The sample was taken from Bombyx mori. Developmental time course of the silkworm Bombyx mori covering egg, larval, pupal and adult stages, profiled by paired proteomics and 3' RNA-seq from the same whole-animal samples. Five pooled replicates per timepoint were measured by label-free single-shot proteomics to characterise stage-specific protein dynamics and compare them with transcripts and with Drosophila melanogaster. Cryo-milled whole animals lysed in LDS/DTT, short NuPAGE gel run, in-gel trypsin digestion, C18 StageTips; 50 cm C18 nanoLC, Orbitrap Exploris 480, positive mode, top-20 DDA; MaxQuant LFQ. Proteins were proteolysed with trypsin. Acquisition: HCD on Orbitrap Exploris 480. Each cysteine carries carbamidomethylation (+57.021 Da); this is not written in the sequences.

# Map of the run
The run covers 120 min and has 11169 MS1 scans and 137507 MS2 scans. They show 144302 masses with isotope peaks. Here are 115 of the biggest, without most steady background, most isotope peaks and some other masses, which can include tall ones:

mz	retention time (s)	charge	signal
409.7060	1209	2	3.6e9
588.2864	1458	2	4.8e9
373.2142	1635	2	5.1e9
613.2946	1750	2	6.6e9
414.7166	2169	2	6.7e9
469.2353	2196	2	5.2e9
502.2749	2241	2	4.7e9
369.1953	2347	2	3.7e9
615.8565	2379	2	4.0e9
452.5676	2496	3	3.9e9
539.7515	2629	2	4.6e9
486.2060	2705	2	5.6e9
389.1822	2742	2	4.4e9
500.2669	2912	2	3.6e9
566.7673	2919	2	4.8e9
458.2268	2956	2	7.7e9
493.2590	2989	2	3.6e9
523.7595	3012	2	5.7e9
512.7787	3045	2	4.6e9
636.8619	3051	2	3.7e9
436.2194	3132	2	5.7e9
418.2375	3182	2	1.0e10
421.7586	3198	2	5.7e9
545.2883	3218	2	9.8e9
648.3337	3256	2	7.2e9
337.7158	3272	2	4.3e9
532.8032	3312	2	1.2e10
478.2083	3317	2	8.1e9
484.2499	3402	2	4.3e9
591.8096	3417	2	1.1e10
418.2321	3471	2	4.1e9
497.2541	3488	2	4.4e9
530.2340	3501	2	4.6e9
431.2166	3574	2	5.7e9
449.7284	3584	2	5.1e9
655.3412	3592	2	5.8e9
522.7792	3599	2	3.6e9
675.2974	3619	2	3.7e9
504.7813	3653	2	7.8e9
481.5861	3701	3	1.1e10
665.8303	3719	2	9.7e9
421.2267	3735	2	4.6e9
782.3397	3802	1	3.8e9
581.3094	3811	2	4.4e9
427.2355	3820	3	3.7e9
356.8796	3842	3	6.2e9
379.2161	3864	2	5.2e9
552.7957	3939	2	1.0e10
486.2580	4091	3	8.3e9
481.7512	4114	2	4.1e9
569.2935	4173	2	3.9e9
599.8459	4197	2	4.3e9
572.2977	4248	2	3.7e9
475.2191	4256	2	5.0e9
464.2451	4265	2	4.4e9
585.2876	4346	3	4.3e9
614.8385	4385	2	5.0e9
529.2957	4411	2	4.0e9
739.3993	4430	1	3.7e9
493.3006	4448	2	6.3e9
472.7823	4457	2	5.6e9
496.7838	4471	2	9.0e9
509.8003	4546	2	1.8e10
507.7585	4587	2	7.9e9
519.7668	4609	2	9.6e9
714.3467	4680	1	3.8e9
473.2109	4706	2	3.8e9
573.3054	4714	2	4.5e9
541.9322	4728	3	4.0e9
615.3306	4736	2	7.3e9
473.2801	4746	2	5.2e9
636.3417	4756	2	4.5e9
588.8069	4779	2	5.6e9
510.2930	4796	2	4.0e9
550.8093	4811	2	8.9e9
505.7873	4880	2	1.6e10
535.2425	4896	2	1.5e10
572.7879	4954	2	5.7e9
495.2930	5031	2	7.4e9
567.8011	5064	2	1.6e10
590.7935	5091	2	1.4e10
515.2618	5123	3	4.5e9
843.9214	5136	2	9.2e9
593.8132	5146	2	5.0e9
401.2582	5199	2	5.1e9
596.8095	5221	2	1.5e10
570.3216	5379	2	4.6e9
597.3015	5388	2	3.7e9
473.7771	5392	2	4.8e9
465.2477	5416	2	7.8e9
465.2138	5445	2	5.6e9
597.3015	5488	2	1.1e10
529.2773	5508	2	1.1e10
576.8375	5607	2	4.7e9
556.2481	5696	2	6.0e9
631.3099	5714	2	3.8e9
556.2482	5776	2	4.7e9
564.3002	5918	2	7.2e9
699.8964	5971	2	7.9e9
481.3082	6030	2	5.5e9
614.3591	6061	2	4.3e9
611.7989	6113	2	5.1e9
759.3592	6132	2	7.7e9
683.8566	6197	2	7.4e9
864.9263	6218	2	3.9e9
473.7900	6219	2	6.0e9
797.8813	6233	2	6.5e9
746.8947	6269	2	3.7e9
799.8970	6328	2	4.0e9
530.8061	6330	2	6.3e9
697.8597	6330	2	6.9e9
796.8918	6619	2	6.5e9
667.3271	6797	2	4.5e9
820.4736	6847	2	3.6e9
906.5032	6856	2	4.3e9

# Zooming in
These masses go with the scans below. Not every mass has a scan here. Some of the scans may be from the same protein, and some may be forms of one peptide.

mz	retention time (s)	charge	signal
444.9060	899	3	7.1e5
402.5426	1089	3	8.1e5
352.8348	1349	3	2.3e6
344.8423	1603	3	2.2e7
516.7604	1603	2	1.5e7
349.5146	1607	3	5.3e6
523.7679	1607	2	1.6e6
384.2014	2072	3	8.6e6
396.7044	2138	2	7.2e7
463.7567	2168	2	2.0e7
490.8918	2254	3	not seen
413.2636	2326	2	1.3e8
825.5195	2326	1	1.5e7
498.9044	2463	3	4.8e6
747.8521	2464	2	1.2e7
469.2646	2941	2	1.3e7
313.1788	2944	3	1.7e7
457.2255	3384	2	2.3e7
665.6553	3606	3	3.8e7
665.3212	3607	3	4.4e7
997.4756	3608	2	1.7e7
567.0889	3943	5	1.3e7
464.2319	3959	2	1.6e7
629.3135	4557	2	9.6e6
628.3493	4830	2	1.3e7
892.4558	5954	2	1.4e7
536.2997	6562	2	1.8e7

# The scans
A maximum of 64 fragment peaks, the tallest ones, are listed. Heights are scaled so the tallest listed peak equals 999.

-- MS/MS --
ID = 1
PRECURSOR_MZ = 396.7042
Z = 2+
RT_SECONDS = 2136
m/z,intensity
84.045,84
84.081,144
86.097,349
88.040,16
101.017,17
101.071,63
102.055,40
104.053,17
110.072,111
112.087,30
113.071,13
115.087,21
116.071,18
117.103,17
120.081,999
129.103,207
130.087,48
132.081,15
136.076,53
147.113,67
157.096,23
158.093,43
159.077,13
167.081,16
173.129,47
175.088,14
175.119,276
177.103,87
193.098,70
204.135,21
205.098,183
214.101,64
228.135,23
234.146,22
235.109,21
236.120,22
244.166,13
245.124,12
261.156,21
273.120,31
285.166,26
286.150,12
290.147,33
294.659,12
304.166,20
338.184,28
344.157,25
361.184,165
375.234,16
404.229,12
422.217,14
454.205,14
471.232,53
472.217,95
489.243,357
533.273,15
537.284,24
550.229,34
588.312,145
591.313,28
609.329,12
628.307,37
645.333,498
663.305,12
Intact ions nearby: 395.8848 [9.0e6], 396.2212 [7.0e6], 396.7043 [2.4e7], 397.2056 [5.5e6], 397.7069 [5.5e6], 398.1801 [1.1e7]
Match: FGVQADR, almost certain, 99%
Protein: SH3 domain-containing protein (A0A8R2QV61)
Peak labels:
ion	m/z
y1	175.119
y2	290.147
y3	361.184
y4	489.243
y4 2+	245.124
y5	588.312
y5 2+	294.659
y6	645.333
b2	205.098
b3	304.166
y1-NH3	158.093
y2-NH3	273.120
y3-NH3	344.157
y4-H2O	471.232
y4-NH3	472.217
y4-H2O 2+	236.120
y6-NH3	628.307
a2	177.103
GV-CO internal	129.103
GV internal	157.096
VQ internal	228.135
Q-NH3 immonium	84.045
D immonium	88.040
Q immonium	101.071
R-NH3 immonium	112.087
F immonium	120.081

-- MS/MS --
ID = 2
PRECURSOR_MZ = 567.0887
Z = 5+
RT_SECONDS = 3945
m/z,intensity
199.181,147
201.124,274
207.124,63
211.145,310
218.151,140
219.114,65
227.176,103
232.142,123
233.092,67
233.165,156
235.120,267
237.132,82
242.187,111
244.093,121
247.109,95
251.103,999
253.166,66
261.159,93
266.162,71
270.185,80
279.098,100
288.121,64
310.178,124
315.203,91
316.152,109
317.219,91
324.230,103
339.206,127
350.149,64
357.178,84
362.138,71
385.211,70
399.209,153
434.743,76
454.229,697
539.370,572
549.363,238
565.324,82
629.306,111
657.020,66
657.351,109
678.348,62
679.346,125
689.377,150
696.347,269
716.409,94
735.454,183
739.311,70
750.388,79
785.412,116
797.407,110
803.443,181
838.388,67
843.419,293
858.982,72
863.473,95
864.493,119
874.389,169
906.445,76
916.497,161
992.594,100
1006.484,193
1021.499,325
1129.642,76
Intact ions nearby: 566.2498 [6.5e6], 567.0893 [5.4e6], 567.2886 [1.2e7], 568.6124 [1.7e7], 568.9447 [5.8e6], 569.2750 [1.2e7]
Match: TVDYTADPHN(deam)GFNAVVHKEPLAHVAK, highly likely, 85%; anything else, less likely, 15%
Protein: Cuticle protein (bmwcp6, Q9BPR3)
Peak labels:
ion	m/z
y2	218.151
y3	317.219
y7	735.454
y8	864.493
y9	992.594
y10	1129.642
y10 2+	565.324
y16 2+	858.982
y17 2+	916.497
y18 3+	657.020
y19 3+	689.377
b2	201.124
b3	316.152
y18 3+ iso1	657.351

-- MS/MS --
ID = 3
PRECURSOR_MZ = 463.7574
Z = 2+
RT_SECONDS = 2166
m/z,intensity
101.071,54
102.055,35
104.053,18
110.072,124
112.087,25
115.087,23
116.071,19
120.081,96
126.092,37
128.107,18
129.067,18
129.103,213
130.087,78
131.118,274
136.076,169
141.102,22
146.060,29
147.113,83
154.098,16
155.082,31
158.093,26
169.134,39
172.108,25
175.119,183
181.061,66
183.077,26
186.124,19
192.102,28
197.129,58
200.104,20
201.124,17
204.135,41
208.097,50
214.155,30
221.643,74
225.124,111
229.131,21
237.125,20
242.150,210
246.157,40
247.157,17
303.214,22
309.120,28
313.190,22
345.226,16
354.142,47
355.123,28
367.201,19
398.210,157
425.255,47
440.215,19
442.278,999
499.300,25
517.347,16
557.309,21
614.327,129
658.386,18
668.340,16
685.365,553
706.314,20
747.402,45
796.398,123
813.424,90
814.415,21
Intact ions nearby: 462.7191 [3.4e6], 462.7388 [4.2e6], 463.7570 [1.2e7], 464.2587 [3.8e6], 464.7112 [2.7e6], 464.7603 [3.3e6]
Match: IQAGDPVAR, almost certain, 99%
Protein: DNA-directed RNA polymerases I, II, and III subunit RPABC1 (A0A8R1WPQ8)
Peak labels:
ion	m/z
y1	175.119
y2	246.157
y3	345.226
y4	442.278
y4 2+	221.643
y5	557.309
y6	614.327
y7	685.365
y8	813.424
b2	242.150
b3	313.190
y1-NH3	158.093
y2-NH3	229.131
y4-NH3	425.255
y7-NH3	668.340
y8-NH3	796.398
y8-H2O 2+	398.210
b2-NH3	225.124
a2	214.155
AG internal	129.067
PV-CO internal	169.134
QA-CO internal	172.108
PV internal	197.129
QA internal	200.104
Q immonium	101.071
R-NH3 immonium	112.087

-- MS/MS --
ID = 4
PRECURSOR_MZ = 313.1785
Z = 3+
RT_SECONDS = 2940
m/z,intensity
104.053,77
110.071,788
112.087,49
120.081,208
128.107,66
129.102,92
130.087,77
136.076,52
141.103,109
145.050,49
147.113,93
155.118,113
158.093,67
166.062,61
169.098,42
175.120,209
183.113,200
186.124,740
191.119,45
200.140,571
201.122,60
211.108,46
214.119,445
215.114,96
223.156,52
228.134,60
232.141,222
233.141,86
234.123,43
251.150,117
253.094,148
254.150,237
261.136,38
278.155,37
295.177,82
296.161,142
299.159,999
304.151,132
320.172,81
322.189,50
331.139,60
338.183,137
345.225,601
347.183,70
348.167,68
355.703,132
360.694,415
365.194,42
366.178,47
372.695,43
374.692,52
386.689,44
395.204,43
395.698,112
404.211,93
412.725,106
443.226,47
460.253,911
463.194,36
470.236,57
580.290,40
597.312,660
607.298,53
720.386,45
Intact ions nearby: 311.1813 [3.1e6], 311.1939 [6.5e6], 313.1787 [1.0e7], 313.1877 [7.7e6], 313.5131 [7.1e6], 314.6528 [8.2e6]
Match: INLHDIGR, almost certain, 99%
Protein: Hydroxymethylglutaryl-CoA synthase (HMG-S_Bm, A5A798)
Peak labels:
ion	m/z
y1	175.120
y2	232.141
y3	345.225
y4	460.253
y5	597.312
y5 2+	299.159
y6 2+	355.703
y7 2+	412.725
b2	228.134
y1-NH3	158.093
y2-NH3	215.114
y4-NH3	443.226
y5-NH3	580.290
y7-NH3 2+	404.211
b2-NH3	211.108
a2	200.140
LH-CO internal	223.156
LH internal	251.150
HD internal	253.094
NLH internal	365.194
LHD internal	366.178
H immonium	110.071
R-NH3 immonium	112.087

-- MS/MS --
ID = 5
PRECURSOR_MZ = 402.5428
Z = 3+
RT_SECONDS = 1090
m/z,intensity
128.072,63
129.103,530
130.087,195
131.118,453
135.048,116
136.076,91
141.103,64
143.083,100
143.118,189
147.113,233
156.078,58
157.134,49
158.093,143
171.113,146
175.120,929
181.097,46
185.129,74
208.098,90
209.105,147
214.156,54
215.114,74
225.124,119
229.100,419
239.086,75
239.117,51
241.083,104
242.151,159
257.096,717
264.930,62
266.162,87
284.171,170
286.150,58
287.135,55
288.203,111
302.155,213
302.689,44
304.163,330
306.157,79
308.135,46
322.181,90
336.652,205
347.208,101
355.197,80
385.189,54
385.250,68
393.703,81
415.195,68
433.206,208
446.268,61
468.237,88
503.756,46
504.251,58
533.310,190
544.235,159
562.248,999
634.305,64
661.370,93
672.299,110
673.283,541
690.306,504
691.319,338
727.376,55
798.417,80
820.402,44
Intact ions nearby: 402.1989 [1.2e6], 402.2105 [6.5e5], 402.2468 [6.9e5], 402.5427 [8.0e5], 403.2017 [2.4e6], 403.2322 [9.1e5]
Match: TPAHASQLDHK with an M+1 precursor, highly likely, 90%
Protein: SH3 domain-containing protein (A0A8R2QV61)
Peak labels:
ion	m/z
y1	147.113
y2	284.171
y6	727.376
y7	798.417
y8 2+	468.237
y9 2+	503.756
y1-H2O	129.103
y1-NH3	130.087
y2-H2O	266.162
b2-H2O	181.097
a2	171.113
a3	242.151

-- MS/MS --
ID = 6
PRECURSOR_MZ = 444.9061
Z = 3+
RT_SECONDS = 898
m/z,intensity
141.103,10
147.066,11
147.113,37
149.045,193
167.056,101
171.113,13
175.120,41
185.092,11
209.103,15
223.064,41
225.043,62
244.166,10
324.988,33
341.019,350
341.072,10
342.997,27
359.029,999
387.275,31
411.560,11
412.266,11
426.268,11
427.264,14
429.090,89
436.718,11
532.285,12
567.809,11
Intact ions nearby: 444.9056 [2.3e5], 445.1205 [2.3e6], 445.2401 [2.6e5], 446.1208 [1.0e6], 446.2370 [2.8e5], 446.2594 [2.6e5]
Match: TPAHASQLDHKK, highly likely, 90%
Protein: SH3 domain-containing protein (A0A8R2QV61)
Peak labels:
ion	m/z
y1	147.113
y3	412.266
y9 2+	532.285
y10 2+	567.809
a2	171.113

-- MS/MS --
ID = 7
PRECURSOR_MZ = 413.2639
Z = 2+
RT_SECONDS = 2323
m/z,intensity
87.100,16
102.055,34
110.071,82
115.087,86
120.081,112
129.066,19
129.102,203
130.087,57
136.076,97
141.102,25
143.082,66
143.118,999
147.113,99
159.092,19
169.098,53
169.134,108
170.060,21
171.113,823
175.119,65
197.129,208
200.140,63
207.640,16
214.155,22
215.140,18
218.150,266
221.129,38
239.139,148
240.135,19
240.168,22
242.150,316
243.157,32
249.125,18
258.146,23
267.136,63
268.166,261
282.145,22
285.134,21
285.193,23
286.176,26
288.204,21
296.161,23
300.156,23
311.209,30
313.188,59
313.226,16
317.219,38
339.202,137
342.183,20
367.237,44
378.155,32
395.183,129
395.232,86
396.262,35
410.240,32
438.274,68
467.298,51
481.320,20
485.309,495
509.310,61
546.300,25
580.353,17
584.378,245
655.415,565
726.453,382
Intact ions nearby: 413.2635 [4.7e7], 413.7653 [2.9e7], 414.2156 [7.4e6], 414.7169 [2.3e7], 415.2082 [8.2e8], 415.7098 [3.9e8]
Match: VAAVAPVAK, almost certain, 99%
Protein: Cuticle protein (bmwcp6, Q9BPR3)
Peak labels:
ion	m/z
y1	147.113
y2	218.150
y3	317.219
y4 2+	207.640
y5	485.309
y5 2+	243.157
y6	584.378
y7	655.415
y8	726.453
b2	171.113
b3	242.150
b6	509.310
y1-H2O	129.102
y1-NH3	130.087
y2-H2O	200.140
y4-H2O	396.262
a2	143.118
a3	214.155
AA-CO internal	115.087
AP-CO internal	141.102
AA internal	143.082
AP internal	169.098
PV-CO internal	169.134
PV internal	197.129
VAP internal	268.166
AAVA internal	313.188
AVAP internal	339.202
VAPV internal	367.237

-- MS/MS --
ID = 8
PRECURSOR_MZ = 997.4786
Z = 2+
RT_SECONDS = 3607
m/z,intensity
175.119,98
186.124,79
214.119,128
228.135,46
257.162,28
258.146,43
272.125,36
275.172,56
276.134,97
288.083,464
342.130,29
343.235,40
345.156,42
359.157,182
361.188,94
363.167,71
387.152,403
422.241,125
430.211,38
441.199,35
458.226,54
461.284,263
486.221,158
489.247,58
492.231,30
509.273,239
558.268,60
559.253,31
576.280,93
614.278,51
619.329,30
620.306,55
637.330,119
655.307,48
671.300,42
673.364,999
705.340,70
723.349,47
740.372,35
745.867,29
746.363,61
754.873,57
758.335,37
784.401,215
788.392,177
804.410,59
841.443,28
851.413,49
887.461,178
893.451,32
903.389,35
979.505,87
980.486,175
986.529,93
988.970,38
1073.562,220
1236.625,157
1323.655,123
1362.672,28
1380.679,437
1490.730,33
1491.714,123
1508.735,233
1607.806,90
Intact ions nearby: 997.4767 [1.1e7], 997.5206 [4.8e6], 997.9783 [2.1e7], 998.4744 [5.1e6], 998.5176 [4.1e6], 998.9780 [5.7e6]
Match: DGDVVQGSYSVVDPDGTKR, almost certain, 99%
Protein: Cuticle protein (bmwcp6, Q9BPR3)
Peak labels:
ion	m/z
y1	175.119
y4	461.284
y6	673.364
y7	788.392
y8	887.461
y9	986.529
y10	1073.562
y11	1236.625
y12	1323.655
y13	1380.679
y14	1508.735
y14 2+	754.873
y15	1607.806
y15 2+	804.410
b3	288.083
b4	387.152
b5	486.221
b6	614.278
b7	671.300
b8	758.335
y13-H2O	1362.672
y14-H2O	1490.730
y14-NH3	1491.714
y14-H2O 2+	745.867
y14-NH3 2+	746.363
b9-H2O	903.389
a4	359.157
a5	458.226
precursor-NH3 2+	988.970
VQ internal	228.135
GDV internal	272.125

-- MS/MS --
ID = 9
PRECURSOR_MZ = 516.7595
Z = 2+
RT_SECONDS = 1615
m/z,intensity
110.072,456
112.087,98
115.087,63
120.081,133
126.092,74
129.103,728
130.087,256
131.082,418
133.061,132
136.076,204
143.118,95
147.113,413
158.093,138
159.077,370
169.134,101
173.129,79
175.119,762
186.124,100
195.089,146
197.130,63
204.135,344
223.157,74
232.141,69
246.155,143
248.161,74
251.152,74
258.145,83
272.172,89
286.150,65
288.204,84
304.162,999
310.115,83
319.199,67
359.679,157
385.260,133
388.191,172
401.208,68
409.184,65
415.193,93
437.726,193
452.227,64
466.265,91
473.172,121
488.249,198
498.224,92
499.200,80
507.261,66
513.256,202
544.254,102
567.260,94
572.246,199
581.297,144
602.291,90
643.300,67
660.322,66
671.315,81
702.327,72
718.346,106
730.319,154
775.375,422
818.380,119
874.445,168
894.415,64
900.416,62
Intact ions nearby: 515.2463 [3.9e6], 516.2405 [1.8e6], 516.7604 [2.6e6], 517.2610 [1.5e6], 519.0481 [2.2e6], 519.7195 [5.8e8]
Match: SAVGHDYVGK, almost certain, 99%
Protein: SH3 domain-containing protein (A0A8R2QV61)
Peak labels:
ion	m/z
y1	147.113
y2	204.135
y4	466.265
y5	581.297
y6 2+	359.679
y7	775.375
y7 2+	388.191
y8	874.445
y8 2+	437.726
b2	159.077
b3	258.145
b5	452.227
b6	567.260
b7	730.319
b8 2+	415.193
y1-H2O	129.103
y1-NH3	130.087
y2-H2O	186.124
a2	131.082
a7	702.327
GH internal	195.089
GHD internal	310.115
VGHD internal	409.184
H immonium	110.072
Y immonium	136.076

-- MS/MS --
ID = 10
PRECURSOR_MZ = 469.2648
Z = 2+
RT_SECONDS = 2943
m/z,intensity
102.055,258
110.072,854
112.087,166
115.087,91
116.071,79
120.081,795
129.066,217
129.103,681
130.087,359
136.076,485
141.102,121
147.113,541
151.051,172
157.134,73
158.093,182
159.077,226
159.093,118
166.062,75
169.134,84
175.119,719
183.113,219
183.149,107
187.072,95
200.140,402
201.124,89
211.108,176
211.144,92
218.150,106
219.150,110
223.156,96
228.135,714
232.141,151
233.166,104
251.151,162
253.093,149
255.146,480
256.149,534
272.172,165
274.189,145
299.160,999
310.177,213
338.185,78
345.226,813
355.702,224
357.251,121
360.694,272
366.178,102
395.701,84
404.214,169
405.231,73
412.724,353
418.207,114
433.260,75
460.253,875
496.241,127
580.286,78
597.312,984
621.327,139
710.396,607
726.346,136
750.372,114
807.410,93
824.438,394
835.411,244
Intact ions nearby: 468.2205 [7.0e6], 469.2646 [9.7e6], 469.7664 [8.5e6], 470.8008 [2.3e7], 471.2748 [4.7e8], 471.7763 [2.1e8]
Same neutral mass as scan 4, at another charge and at about the same time. Recurring here: scan 4's y1, y2, y3, y4, y5, y5 2+, y6 2+ and y7 2+.
Match: INLHDIGR, almost certain, 99%
Protein: Hydroxymethylglutaryl-CoA synthase (HMG-S_Bm, A5A798)
Peak labels:
ion	m/z
y1	175.119
y2	232.141
y3	345.226
y4	460.253
y5	597.312
y5 2+	299.160
y6	710.396
y6 2+	355.702
y7	824.438
y7 2+	412.724
b2	228.135
y1-NH3	158.093
y5-NH3	580.286
y7-NH3	807.410
y7-NH3 2+	404.214
b2-NH3	211.108
a2	200.140
LH-CO internal	223.156
LH internal	251.151
HD internal	253.093
LHD internal	366.178
H immonium	110.072
R-NH3 immonium	112.087

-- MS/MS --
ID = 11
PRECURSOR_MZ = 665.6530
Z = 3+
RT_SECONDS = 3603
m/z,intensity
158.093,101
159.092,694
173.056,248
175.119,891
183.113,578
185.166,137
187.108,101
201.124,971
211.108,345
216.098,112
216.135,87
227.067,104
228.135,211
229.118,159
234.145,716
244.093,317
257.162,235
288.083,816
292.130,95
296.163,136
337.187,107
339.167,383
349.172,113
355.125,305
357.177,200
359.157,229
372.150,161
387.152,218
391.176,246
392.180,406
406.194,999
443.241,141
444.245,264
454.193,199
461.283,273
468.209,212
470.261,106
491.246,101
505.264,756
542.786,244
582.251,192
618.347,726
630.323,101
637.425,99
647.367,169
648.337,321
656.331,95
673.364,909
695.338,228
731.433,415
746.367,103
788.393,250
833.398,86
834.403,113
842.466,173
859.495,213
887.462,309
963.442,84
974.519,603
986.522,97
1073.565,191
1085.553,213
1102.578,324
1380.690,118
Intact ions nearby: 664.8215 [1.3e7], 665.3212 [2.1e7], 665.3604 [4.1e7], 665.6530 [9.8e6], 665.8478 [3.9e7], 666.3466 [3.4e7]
Match: DGDVVQGSYSVVDPDGTKR with an M+1 precursor, highly likely, 95%
Protein: Cuticle protein (bmwcp6, Q9BPR3)
Peak labels:
ion	m/z
y1	175.119
y4	461.283
y6	673.364
y6 2+	337.187
y7	788.393
y8	887.462
y9	986.522
y10	1073.565
y13	1380.690
b2	173.056
b3	288.083
b4	387.152
y1-NH3	158.093
y6-NH3	656.331
y14-NH3 2+	746.367
b5-H2O	468.209
a4	359.157

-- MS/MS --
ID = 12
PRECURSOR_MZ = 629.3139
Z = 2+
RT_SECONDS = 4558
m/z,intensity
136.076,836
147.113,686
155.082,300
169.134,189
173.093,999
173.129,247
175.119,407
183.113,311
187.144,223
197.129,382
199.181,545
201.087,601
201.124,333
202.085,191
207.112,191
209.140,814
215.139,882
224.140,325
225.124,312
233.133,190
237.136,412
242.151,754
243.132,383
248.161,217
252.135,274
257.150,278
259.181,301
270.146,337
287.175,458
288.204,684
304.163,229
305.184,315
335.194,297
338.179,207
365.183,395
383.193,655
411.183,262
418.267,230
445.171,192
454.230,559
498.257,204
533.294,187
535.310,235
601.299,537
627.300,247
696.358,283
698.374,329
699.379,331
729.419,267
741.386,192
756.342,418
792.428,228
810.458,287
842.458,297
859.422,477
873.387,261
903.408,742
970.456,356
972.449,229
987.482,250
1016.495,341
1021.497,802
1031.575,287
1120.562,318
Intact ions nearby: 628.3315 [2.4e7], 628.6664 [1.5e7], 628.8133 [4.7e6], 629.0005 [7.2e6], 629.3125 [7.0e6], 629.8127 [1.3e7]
Match: HVNDLFEDLR, highly likely, 85%; anything else, less likely, 15%
Protein: Microtubule-actin cross-linking factor 1 (A0A8R2M569)
Peak labels:
ion	m/z
y1	175.119
y2	288.204
y6	792.428
y7 2+	454.230
y8	1021.497
y9	1120.562
b2	237.136
a2	209.140

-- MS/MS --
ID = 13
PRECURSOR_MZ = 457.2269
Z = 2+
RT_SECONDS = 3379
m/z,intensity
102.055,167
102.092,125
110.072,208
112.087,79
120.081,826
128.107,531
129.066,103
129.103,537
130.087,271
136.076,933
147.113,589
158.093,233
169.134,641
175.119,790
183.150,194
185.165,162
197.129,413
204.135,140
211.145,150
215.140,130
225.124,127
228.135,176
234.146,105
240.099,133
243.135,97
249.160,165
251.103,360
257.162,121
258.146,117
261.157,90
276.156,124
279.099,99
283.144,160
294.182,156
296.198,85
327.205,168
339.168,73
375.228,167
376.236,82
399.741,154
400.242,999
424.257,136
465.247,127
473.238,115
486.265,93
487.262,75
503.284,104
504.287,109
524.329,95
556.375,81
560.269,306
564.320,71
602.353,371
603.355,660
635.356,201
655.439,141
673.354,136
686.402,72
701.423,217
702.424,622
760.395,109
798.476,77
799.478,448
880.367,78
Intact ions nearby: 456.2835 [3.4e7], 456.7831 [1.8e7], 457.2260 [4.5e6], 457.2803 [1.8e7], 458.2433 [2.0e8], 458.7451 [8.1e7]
Match: DYAVGFGGK, highly likely, 90%
Protein: SH3 domain-containing protein (A0A8R2QV61)
Peak labels:
ion	m/z
y1	147.113
y2	204.135
y3	261.157
y5	465.247
y6	564.320
y7	635.356
b2	279.099
y1-H2O	129.103
y1-NH3	130.087
a2	251.103
AVG internal	228.135
F immonium	120.081
Y immonium	136.076
Further peaks fit a co-eluting peptide: LPVVQVEK, charge 2, m/z 456.28; its peaks: b2 211.145, y2 276.156, y3 375.228, y4 503.284, y5 602.353, y6 701.423, y7 798.476

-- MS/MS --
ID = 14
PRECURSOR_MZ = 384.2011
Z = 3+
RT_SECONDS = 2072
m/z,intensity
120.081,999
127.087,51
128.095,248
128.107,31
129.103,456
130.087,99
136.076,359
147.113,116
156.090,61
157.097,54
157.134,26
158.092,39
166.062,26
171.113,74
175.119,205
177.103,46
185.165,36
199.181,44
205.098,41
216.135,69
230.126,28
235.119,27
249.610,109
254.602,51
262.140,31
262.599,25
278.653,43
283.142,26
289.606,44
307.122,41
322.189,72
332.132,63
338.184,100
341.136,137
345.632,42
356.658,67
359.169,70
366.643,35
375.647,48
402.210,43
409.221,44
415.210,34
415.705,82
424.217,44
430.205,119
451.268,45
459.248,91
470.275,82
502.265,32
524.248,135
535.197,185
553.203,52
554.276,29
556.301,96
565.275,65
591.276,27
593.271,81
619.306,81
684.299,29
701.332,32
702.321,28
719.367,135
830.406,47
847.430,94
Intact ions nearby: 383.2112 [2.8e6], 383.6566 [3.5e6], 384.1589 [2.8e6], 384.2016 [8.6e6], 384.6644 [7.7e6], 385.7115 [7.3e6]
Match: FGVQSDRVDK, almost certain, 99%
Protein: SH3 domain-containing protein (A0A8R2QV61)
Peak labels:
ion	m/z
y1	147.113
y2	262.140
y6	719.367
y7	847.430
y7 2+	424.217
y9 2+	502.265
b2	205.098
y1-H2O	129.103
y1-NH3	130.087
y7-NH3	830.406
y7-H2O 2+	415.210
y7-NH3 2+	415.705
a2	177.103
SDR internal	359.169
F immonium	120.081

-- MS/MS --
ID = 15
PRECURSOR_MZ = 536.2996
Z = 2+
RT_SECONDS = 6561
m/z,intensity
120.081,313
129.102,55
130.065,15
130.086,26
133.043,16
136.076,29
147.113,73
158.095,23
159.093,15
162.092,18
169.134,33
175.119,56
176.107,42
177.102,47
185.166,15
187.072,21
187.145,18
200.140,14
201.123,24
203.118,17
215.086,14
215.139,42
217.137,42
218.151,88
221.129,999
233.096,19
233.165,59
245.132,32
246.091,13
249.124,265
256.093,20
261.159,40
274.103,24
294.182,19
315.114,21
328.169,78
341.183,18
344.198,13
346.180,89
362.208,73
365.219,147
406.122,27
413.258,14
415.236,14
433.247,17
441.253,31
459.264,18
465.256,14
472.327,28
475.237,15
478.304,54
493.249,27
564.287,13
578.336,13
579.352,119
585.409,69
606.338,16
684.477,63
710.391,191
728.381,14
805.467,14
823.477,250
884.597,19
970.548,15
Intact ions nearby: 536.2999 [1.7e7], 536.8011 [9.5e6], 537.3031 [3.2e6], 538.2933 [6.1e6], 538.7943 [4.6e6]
Match: TFLMTLFAK, almost certain, 99%
Protein: Hydroxymethylglutaryl-CoA synthase (HMG-S_Bm, A5A798)
Peak labels:
ion	m/z
y1	147.113
y2	218.151
y3	365.219
y4	478.304
y5	579.352
y6	710.391
y7	823.477
y8	970.548
b2	249.124
b3	362.208
b4	493.249
y1-H2O	129.102
y1-NH3	130.086
y2-H2O	200.140
y2-NH3	201.123
y7-H2O	805.467
b3-H2O	344.198
b4-H2O	475.237
a2	221.129
a4	465.256
TL-CO internal	187.145
MT-H2O internal	215.086
TL internal	215.139
LM-CO internal	217.137
MT internal	233.096
FL-CO internal	233.165
LM internal	245.132
FL internal	261.159
LMT-H2O internal	328.169
LMT internal	346.180
TLFA internal	433.247
LMTL internal	459.264
F immonium	120.081
Further peaks fit a co-eluting peptide: ADSLVLALLR, charge 2, m/z 535.83; its peaks: y1 175.119, b2 187.072, b3 274.103, y4 472.327, y5 585.409, y6 684.477, y8 884.597

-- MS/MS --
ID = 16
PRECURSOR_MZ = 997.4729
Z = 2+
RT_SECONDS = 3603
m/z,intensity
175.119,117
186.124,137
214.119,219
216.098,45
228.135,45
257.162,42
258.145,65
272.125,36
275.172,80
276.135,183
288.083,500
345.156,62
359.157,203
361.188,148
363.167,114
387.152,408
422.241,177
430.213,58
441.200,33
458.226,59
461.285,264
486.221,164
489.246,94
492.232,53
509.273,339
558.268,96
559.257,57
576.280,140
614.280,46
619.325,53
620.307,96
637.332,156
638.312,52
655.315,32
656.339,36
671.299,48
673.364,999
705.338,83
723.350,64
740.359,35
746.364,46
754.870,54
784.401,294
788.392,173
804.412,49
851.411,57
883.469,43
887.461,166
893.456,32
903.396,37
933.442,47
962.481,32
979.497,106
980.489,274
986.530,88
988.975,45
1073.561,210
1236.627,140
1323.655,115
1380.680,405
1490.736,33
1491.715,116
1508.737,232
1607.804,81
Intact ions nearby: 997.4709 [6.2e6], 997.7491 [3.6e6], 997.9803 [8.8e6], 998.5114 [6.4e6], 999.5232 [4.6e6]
The same precursor as scan 8 and at about the same time. Shared peaks include that scan's y10, y11, y12, y13, y14, y14 2+, y15 and y15 2+.
Match: DGDVVQGSYSVVDPDGTKR, highly likely, 90%
Protein: Cuticle protein (bmwcp6, Q9BPR3)
Peak labels:
ion	m/z
y1	175.119
y4	461.285
y6	673.364
y7	788.392
y8	887.461
y9	986.530
y10	1073.561
y11	1236.627
y12	1323.655
y13	1380.680
y14	1508.737
y14 2+	754.870
y15	1607.804
y15 2+	804.412
b3	288.083
b4	387.152
b5	486.221
b6	614.280
b7	671.299
y6-NH3	656.339
y14-H2O	1490.736
y14-NH3	1491.715
y14-NH3 2+	746.364
a4	359.157
a5	458.226
precursor-NH3 2+	988.975
VQ internal	228.135
GDV internal	272.125

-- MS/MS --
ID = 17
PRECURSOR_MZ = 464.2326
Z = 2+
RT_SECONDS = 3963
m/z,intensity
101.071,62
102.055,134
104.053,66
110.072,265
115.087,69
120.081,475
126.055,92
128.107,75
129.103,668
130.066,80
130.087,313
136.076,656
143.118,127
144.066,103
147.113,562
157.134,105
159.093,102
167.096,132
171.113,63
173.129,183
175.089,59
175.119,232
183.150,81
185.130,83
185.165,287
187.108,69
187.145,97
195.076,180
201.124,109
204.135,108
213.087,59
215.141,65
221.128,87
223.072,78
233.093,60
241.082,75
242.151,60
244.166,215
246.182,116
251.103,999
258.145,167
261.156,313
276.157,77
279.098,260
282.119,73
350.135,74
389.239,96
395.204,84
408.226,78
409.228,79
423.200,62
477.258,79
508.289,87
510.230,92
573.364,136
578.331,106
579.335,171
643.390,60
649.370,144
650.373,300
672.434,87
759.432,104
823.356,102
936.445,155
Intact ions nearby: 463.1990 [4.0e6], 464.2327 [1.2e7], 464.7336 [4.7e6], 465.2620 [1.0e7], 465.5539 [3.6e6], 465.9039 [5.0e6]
Match: DYAIGFGGK, almost certain, 99%
Protein: SH3 domain-containing protein (A0A8R2QV61)
Peak labels:
ion	m/z
y1	147.113
y2	204.135
y3	261.156
y4	408.226
y6	578.331
y7	649.370
b2	279.098
b3	350.135
y1-H2O	129.103
y1-NH3	130.087
y2-NH3	187.108
a2	251.103
AIG internal	242.151
F immonium	120.081
Y immonium	136.076

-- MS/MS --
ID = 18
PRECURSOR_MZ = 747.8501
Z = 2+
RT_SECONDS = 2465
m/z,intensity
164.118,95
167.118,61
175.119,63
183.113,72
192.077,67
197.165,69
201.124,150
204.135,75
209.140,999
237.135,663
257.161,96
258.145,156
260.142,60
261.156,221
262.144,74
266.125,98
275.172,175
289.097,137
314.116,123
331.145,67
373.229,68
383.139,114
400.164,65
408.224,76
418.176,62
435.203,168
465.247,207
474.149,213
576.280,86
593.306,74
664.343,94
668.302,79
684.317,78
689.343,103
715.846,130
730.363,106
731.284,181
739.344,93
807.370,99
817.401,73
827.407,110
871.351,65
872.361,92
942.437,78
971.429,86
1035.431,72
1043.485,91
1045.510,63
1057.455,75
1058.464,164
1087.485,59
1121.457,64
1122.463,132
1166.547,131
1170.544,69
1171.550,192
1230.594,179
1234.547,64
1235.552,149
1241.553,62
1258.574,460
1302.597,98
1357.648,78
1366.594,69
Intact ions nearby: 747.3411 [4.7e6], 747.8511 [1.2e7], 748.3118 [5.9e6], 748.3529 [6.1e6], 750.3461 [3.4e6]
Match: HVSQTDYAQGFGGK, almost certain, 99%
Protein: SH3 domain-containing protein (A0A8R2QV61)
Peak labels:
ion	m/z
y2	204.135
y3	261.156
y4	408.224
y5	465.247
y6	593.306
y7	664.343
y8	827.407
y9	942.437
y10	1043.485
y11	1171.550
y12	1258.574
y13	1357.648
b2	237.135
b6	668.302
b10	1087.485
b11	1234.547
y6-NH3	576.280
y12-NH3	1241.553
b4-NH3	435.203
a2	209.140
precursor-NH3 2+	739.344

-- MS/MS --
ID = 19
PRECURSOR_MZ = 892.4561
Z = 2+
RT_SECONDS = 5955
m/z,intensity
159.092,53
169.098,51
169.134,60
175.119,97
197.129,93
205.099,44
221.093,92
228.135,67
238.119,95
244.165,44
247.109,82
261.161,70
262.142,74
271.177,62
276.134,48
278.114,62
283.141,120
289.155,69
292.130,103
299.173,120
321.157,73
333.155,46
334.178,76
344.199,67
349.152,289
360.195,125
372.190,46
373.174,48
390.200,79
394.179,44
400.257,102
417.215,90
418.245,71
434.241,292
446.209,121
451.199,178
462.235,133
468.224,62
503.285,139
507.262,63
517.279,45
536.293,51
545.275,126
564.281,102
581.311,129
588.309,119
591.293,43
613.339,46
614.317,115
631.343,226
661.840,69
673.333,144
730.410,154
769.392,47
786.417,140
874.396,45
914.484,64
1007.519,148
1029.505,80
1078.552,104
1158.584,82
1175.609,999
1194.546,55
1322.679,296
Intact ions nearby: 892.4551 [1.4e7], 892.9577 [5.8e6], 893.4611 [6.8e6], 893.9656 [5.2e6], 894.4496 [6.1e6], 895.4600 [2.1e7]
Match: GAYGLFPANYVQLQDK, almost certain, 99%
Protein: SH3 domain-containing protein (A0A8R2QV61)
Peak labels:
ion	m/z
y2	262.142
y3	390.200
y4	503.285
y5	631.343
y6	730.410
y8	1007.519
y9	1078.552
y10	1175.609
y10 2+	588.309
y11	1322.679
y11 2+	661.840
b3	292.130
b4	349.152
b5	462.235
y3-H2O	372.190
y3-NH3	373.174
y5-H2O	613.339
y5-NH3	614.317
y10-NH3	1158.584
b6-H2O	591.293
a4	321.157
a5	434.241
PA internal	169.098
YG internal	221.093
VQ internal	228.135
LF internal	261.161
NY internal	278.114
PAN internal	283.141
YGL internal	334.178
PANYV internal	545.275
PANYVQ internal	673.333

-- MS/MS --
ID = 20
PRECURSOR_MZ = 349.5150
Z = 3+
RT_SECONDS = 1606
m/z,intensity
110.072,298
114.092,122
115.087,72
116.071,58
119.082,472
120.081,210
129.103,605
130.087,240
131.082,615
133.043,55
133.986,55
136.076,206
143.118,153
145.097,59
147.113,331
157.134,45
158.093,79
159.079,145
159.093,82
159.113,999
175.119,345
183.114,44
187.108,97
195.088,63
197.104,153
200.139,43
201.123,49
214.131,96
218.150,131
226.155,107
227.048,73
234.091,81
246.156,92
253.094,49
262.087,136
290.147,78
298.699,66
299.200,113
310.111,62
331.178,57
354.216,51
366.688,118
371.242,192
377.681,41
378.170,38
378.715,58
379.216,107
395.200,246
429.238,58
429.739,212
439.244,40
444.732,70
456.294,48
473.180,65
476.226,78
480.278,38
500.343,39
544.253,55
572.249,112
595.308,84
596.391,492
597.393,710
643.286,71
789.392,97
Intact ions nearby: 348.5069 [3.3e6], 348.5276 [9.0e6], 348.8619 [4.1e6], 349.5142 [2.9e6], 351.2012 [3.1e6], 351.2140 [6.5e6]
Match: SAVGHDYVAK, almost certain, 99%
Protein: SH3 domain-containing protein (A0A8R2QV61)
Peak labels:
ion	m/z
y1	147.113
y2	218.150
y3 2+	159.113
y4	480.278
y5	595.308
y6 2+	366.688
y7	789.392
y7 2+	395.200
y8 2+	444.732
b2	159.079
y1-H2O	129.103
y1-NH3	130.087
y2-H2O	200.139
y2-NH3	201.123
a2	131.082
GHDY internal	473.180
H immonium	110.072
Y immonium	136.076

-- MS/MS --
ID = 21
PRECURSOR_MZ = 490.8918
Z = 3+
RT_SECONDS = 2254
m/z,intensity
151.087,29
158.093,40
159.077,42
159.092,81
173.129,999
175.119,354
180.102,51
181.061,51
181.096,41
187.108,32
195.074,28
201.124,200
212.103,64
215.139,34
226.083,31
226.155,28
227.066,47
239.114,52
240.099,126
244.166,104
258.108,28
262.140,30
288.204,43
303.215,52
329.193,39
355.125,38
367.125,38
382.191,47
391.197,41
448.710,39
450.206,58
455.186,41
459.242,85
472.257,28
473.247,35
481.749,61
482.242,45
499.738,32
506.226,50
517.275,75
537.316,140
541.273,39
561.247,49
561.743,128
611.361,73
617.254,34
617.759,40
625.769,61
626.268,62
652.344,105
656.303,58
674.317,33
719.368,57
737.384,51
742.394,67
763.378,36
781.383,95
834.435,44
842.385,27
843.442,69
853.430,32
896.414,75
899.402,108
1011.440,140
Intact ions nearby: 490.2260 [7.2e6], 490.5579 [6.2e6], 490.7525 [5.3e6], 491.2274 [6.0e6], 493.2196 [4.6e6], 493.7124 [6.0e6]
Match: QDASAVGWDHQEK, highly likely, 90%
Protein: SH3 domain-containing protein (A0A8R2QV61)
Peak labels:
ion	m/z
y4	541.273
y5	656.303
y6	842.385
y7	899.402
y7 2+	450.206
y8 2+	499.738
y4-H2O 2+	262.140
b2-H2O	226.083
b2-NH3	227.066
b5-H2O	455.186
W immonium	159.092
Further peaks fit a co-eluting peptide: SLEQDDEDSFKR, charge 3, m/z 490.22; its peaks: y1 175.119, b2 201.124, y2 303.215, y4 537.316, y5 652.344, y6 781.383, y7 896.414, y8 1011.440

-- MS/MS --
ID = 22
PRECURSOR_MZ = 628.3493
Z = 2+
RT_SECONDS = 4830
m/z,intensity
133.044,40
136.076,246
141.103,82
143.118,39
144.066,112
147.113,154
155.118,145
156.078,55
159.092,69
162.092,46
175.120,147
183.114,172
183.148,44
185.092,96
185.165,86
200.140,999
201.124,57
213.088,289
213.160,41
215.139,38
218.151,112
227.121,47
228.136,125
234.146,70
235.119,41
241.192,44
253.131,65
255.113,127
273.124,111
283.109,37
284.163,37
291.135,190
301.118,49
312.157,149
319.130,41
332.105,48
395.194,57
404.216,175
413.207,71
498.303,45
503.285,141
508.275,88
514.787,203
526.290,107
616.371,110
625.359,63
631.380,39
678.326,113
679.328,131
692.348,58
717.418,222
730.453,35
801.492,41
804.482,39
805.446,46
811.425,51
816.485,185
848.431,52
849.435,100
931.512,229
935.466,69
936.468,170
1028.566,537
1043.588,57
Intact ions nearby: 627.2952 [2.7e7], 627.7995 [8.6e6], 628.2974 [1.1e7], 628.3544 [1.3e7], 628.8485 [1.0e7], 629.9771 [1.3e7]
Match: NLPDVTLVGEAK, almost certain, 99%
Protein: SH3 domain-containing protein (A0A8R2QV61)
Peak labels:
ion	m/z
y1	147.113
y2	218.151
y4	404.216
y5	503.285
y6	616.371
y7	717.418
y8	816.485
y9	931.512
y10	1028.566
y10 2+	514.787
b2	228.136
y2-NH3	201.124
a2	200.140
PD-CO internal	185.092
LV-CO internal	185.165
PD internal	213.088
LV internal	213.160
TL internal	215.139
PDV internal	312.157
PDVT internal	413.207
PDVTL internal	526.290
PDVTLV internal	625.359

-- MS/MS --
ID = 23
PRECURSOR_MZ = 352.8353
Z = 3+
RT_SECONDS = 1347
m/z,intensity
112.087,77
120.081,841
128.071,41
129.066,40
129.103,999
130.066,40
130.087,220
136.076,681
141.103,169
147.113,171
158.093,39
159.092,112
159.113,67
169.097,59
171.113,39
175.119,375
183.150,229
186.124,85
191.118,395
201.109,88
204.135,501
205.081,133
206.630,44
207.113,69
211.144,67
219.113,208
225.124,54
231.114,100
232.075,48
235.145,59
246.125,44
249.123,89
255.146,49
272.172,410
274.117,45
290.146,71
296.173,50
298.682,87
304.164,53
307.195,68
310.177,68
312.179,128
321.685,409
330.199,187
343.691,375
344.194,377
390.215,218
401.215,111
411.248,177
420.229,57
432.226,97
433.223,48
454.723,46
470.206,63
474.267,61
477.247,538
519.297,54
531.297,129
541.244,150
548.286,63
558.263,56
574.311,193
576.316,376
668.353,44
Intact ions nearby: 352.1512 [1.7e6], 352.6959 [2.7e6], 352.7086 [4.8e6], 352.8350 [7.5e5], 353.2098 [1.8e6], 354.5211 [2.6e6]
Match: unknown

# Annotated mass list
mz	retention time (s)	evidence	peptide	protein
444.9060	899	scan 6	TPAHASQLDHKK	SH3 domain-containing protein (A0A8R2QV61)
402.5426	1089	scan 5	TPAHASQLDHK with an M+1 precursor	SH3 domain-containing protein (A0A8R2QV61)
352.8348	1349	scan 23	not assigned	-
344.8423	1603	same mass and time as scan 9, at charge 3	SAVGHDYVGK	SH3 domain-containing protein (A0A8R2QV61)
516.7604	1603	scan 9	SAVGHDYVGK	SH3 domain-containing protein (A0A8R2QV61)
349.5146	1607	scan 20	SAVGHDYVAK	SH3 domain-containing protein (A0A8R2QV61)
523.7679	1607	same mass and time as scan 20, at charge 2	SAVGHDYVAK	SH3 domain-containing protein (A0A8R2QV61)
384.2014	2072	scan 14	FGVQSDRVDK	SH3 domain-containing protein (A0A8R2QV61)
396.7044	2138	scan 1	FGVQADR	SH3 domain-containing protein (A0A8R2QV61)
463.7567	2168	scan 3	IQAGDPVAR	DNA-directed RNA polymerases I, II, and III subunit RPABC1 (A0A8R1WPQ8)
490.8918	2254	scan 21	QDASAVGWDHQEK	SH3 domain-containing protein (A0A8R2QV61)
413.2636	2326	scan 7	VAAVAPVAK	bmwcp6
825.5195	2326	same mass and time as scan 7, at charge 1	VAAVAPVAK	bmwcp6
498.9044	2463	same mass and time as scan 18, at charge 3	HVSQTDYAQGFGGK	SH3 domain-containing protein (A0A8R2QV61)
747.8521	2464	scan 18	HVSQTDYAQGFGGK	SH3 domain-containing protein (A0A8R2QV61)
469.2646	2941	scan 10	INLHDIGR	Hydroxymethylglutaryl-CoA synthase (A5A798)
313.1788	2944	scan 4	INLHDIGR	Hydroxymethylglutaryl-CoA synthase (A5A798)
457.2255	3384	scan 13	DYAVGFGGK	SH3 domain-containing protein (A0A8R2QV61)
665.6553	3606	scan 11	DGDVVQGSYSVVDPDGTKR with an M+1 precursor	bmwcp6
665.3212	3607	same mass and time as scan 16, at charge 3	DGDVVQGSYSVVDPDGTKR	bmwcp6
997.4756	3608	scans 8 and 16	DGDVVQGSYSVVDPDGTKR	bmwcp6
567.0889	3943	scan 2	TVDYTADPHN(deam)GFNAVVHKEPLAHVAK	bmwcp6
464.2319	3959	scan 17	DYAIGFGGK	SH3 domain-containing protein (A0A8R2QV61)
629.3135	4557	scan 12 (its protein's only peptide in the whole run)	HVNDLFEDLR	Microtubule-actin cross-linking factor 1 (A0A8R2M569) (rests on one peptide)
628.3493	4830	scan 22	NLPDVTLVGEAK	SH3 domain-containing protein (A0A8R2QV61)
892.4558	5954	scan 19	GAYGLFPANYVQLQDK	SH3 domain-containing protein (A0A8R2QV61)
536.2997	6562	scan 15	TFLMTLFAK	Hydroxymethylglutaryl-CoA synthase (A5A798)

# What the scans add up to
- Scans 1, 5, 6, 9, 13, 14, 17, 18, 19, 20, 21 and 22: 12 peptides of SH3 domain-containing protein (A0A8R2QV61). These scans cover residues 81-87, 91-100, 128-137, 141-154, 183-191, 220-228, 236-260, 266-275, 427-438 and 511-526 of its 526 residues.
- Scans 2, 7, 8, 11 and 16: 3 peptides of Cuticle protein (bmwcp6, Q9BPR3). These scans cover residues 62-70 and 102-146 of its 203 residues.
- Scans 4, 10 and 15: 2 peptides of Hydroxymethylglutaryl-CoA synthase (HMG-S_Bm, A5A798). These scans cover residues 73-80 and 97-105 of its 456 residues.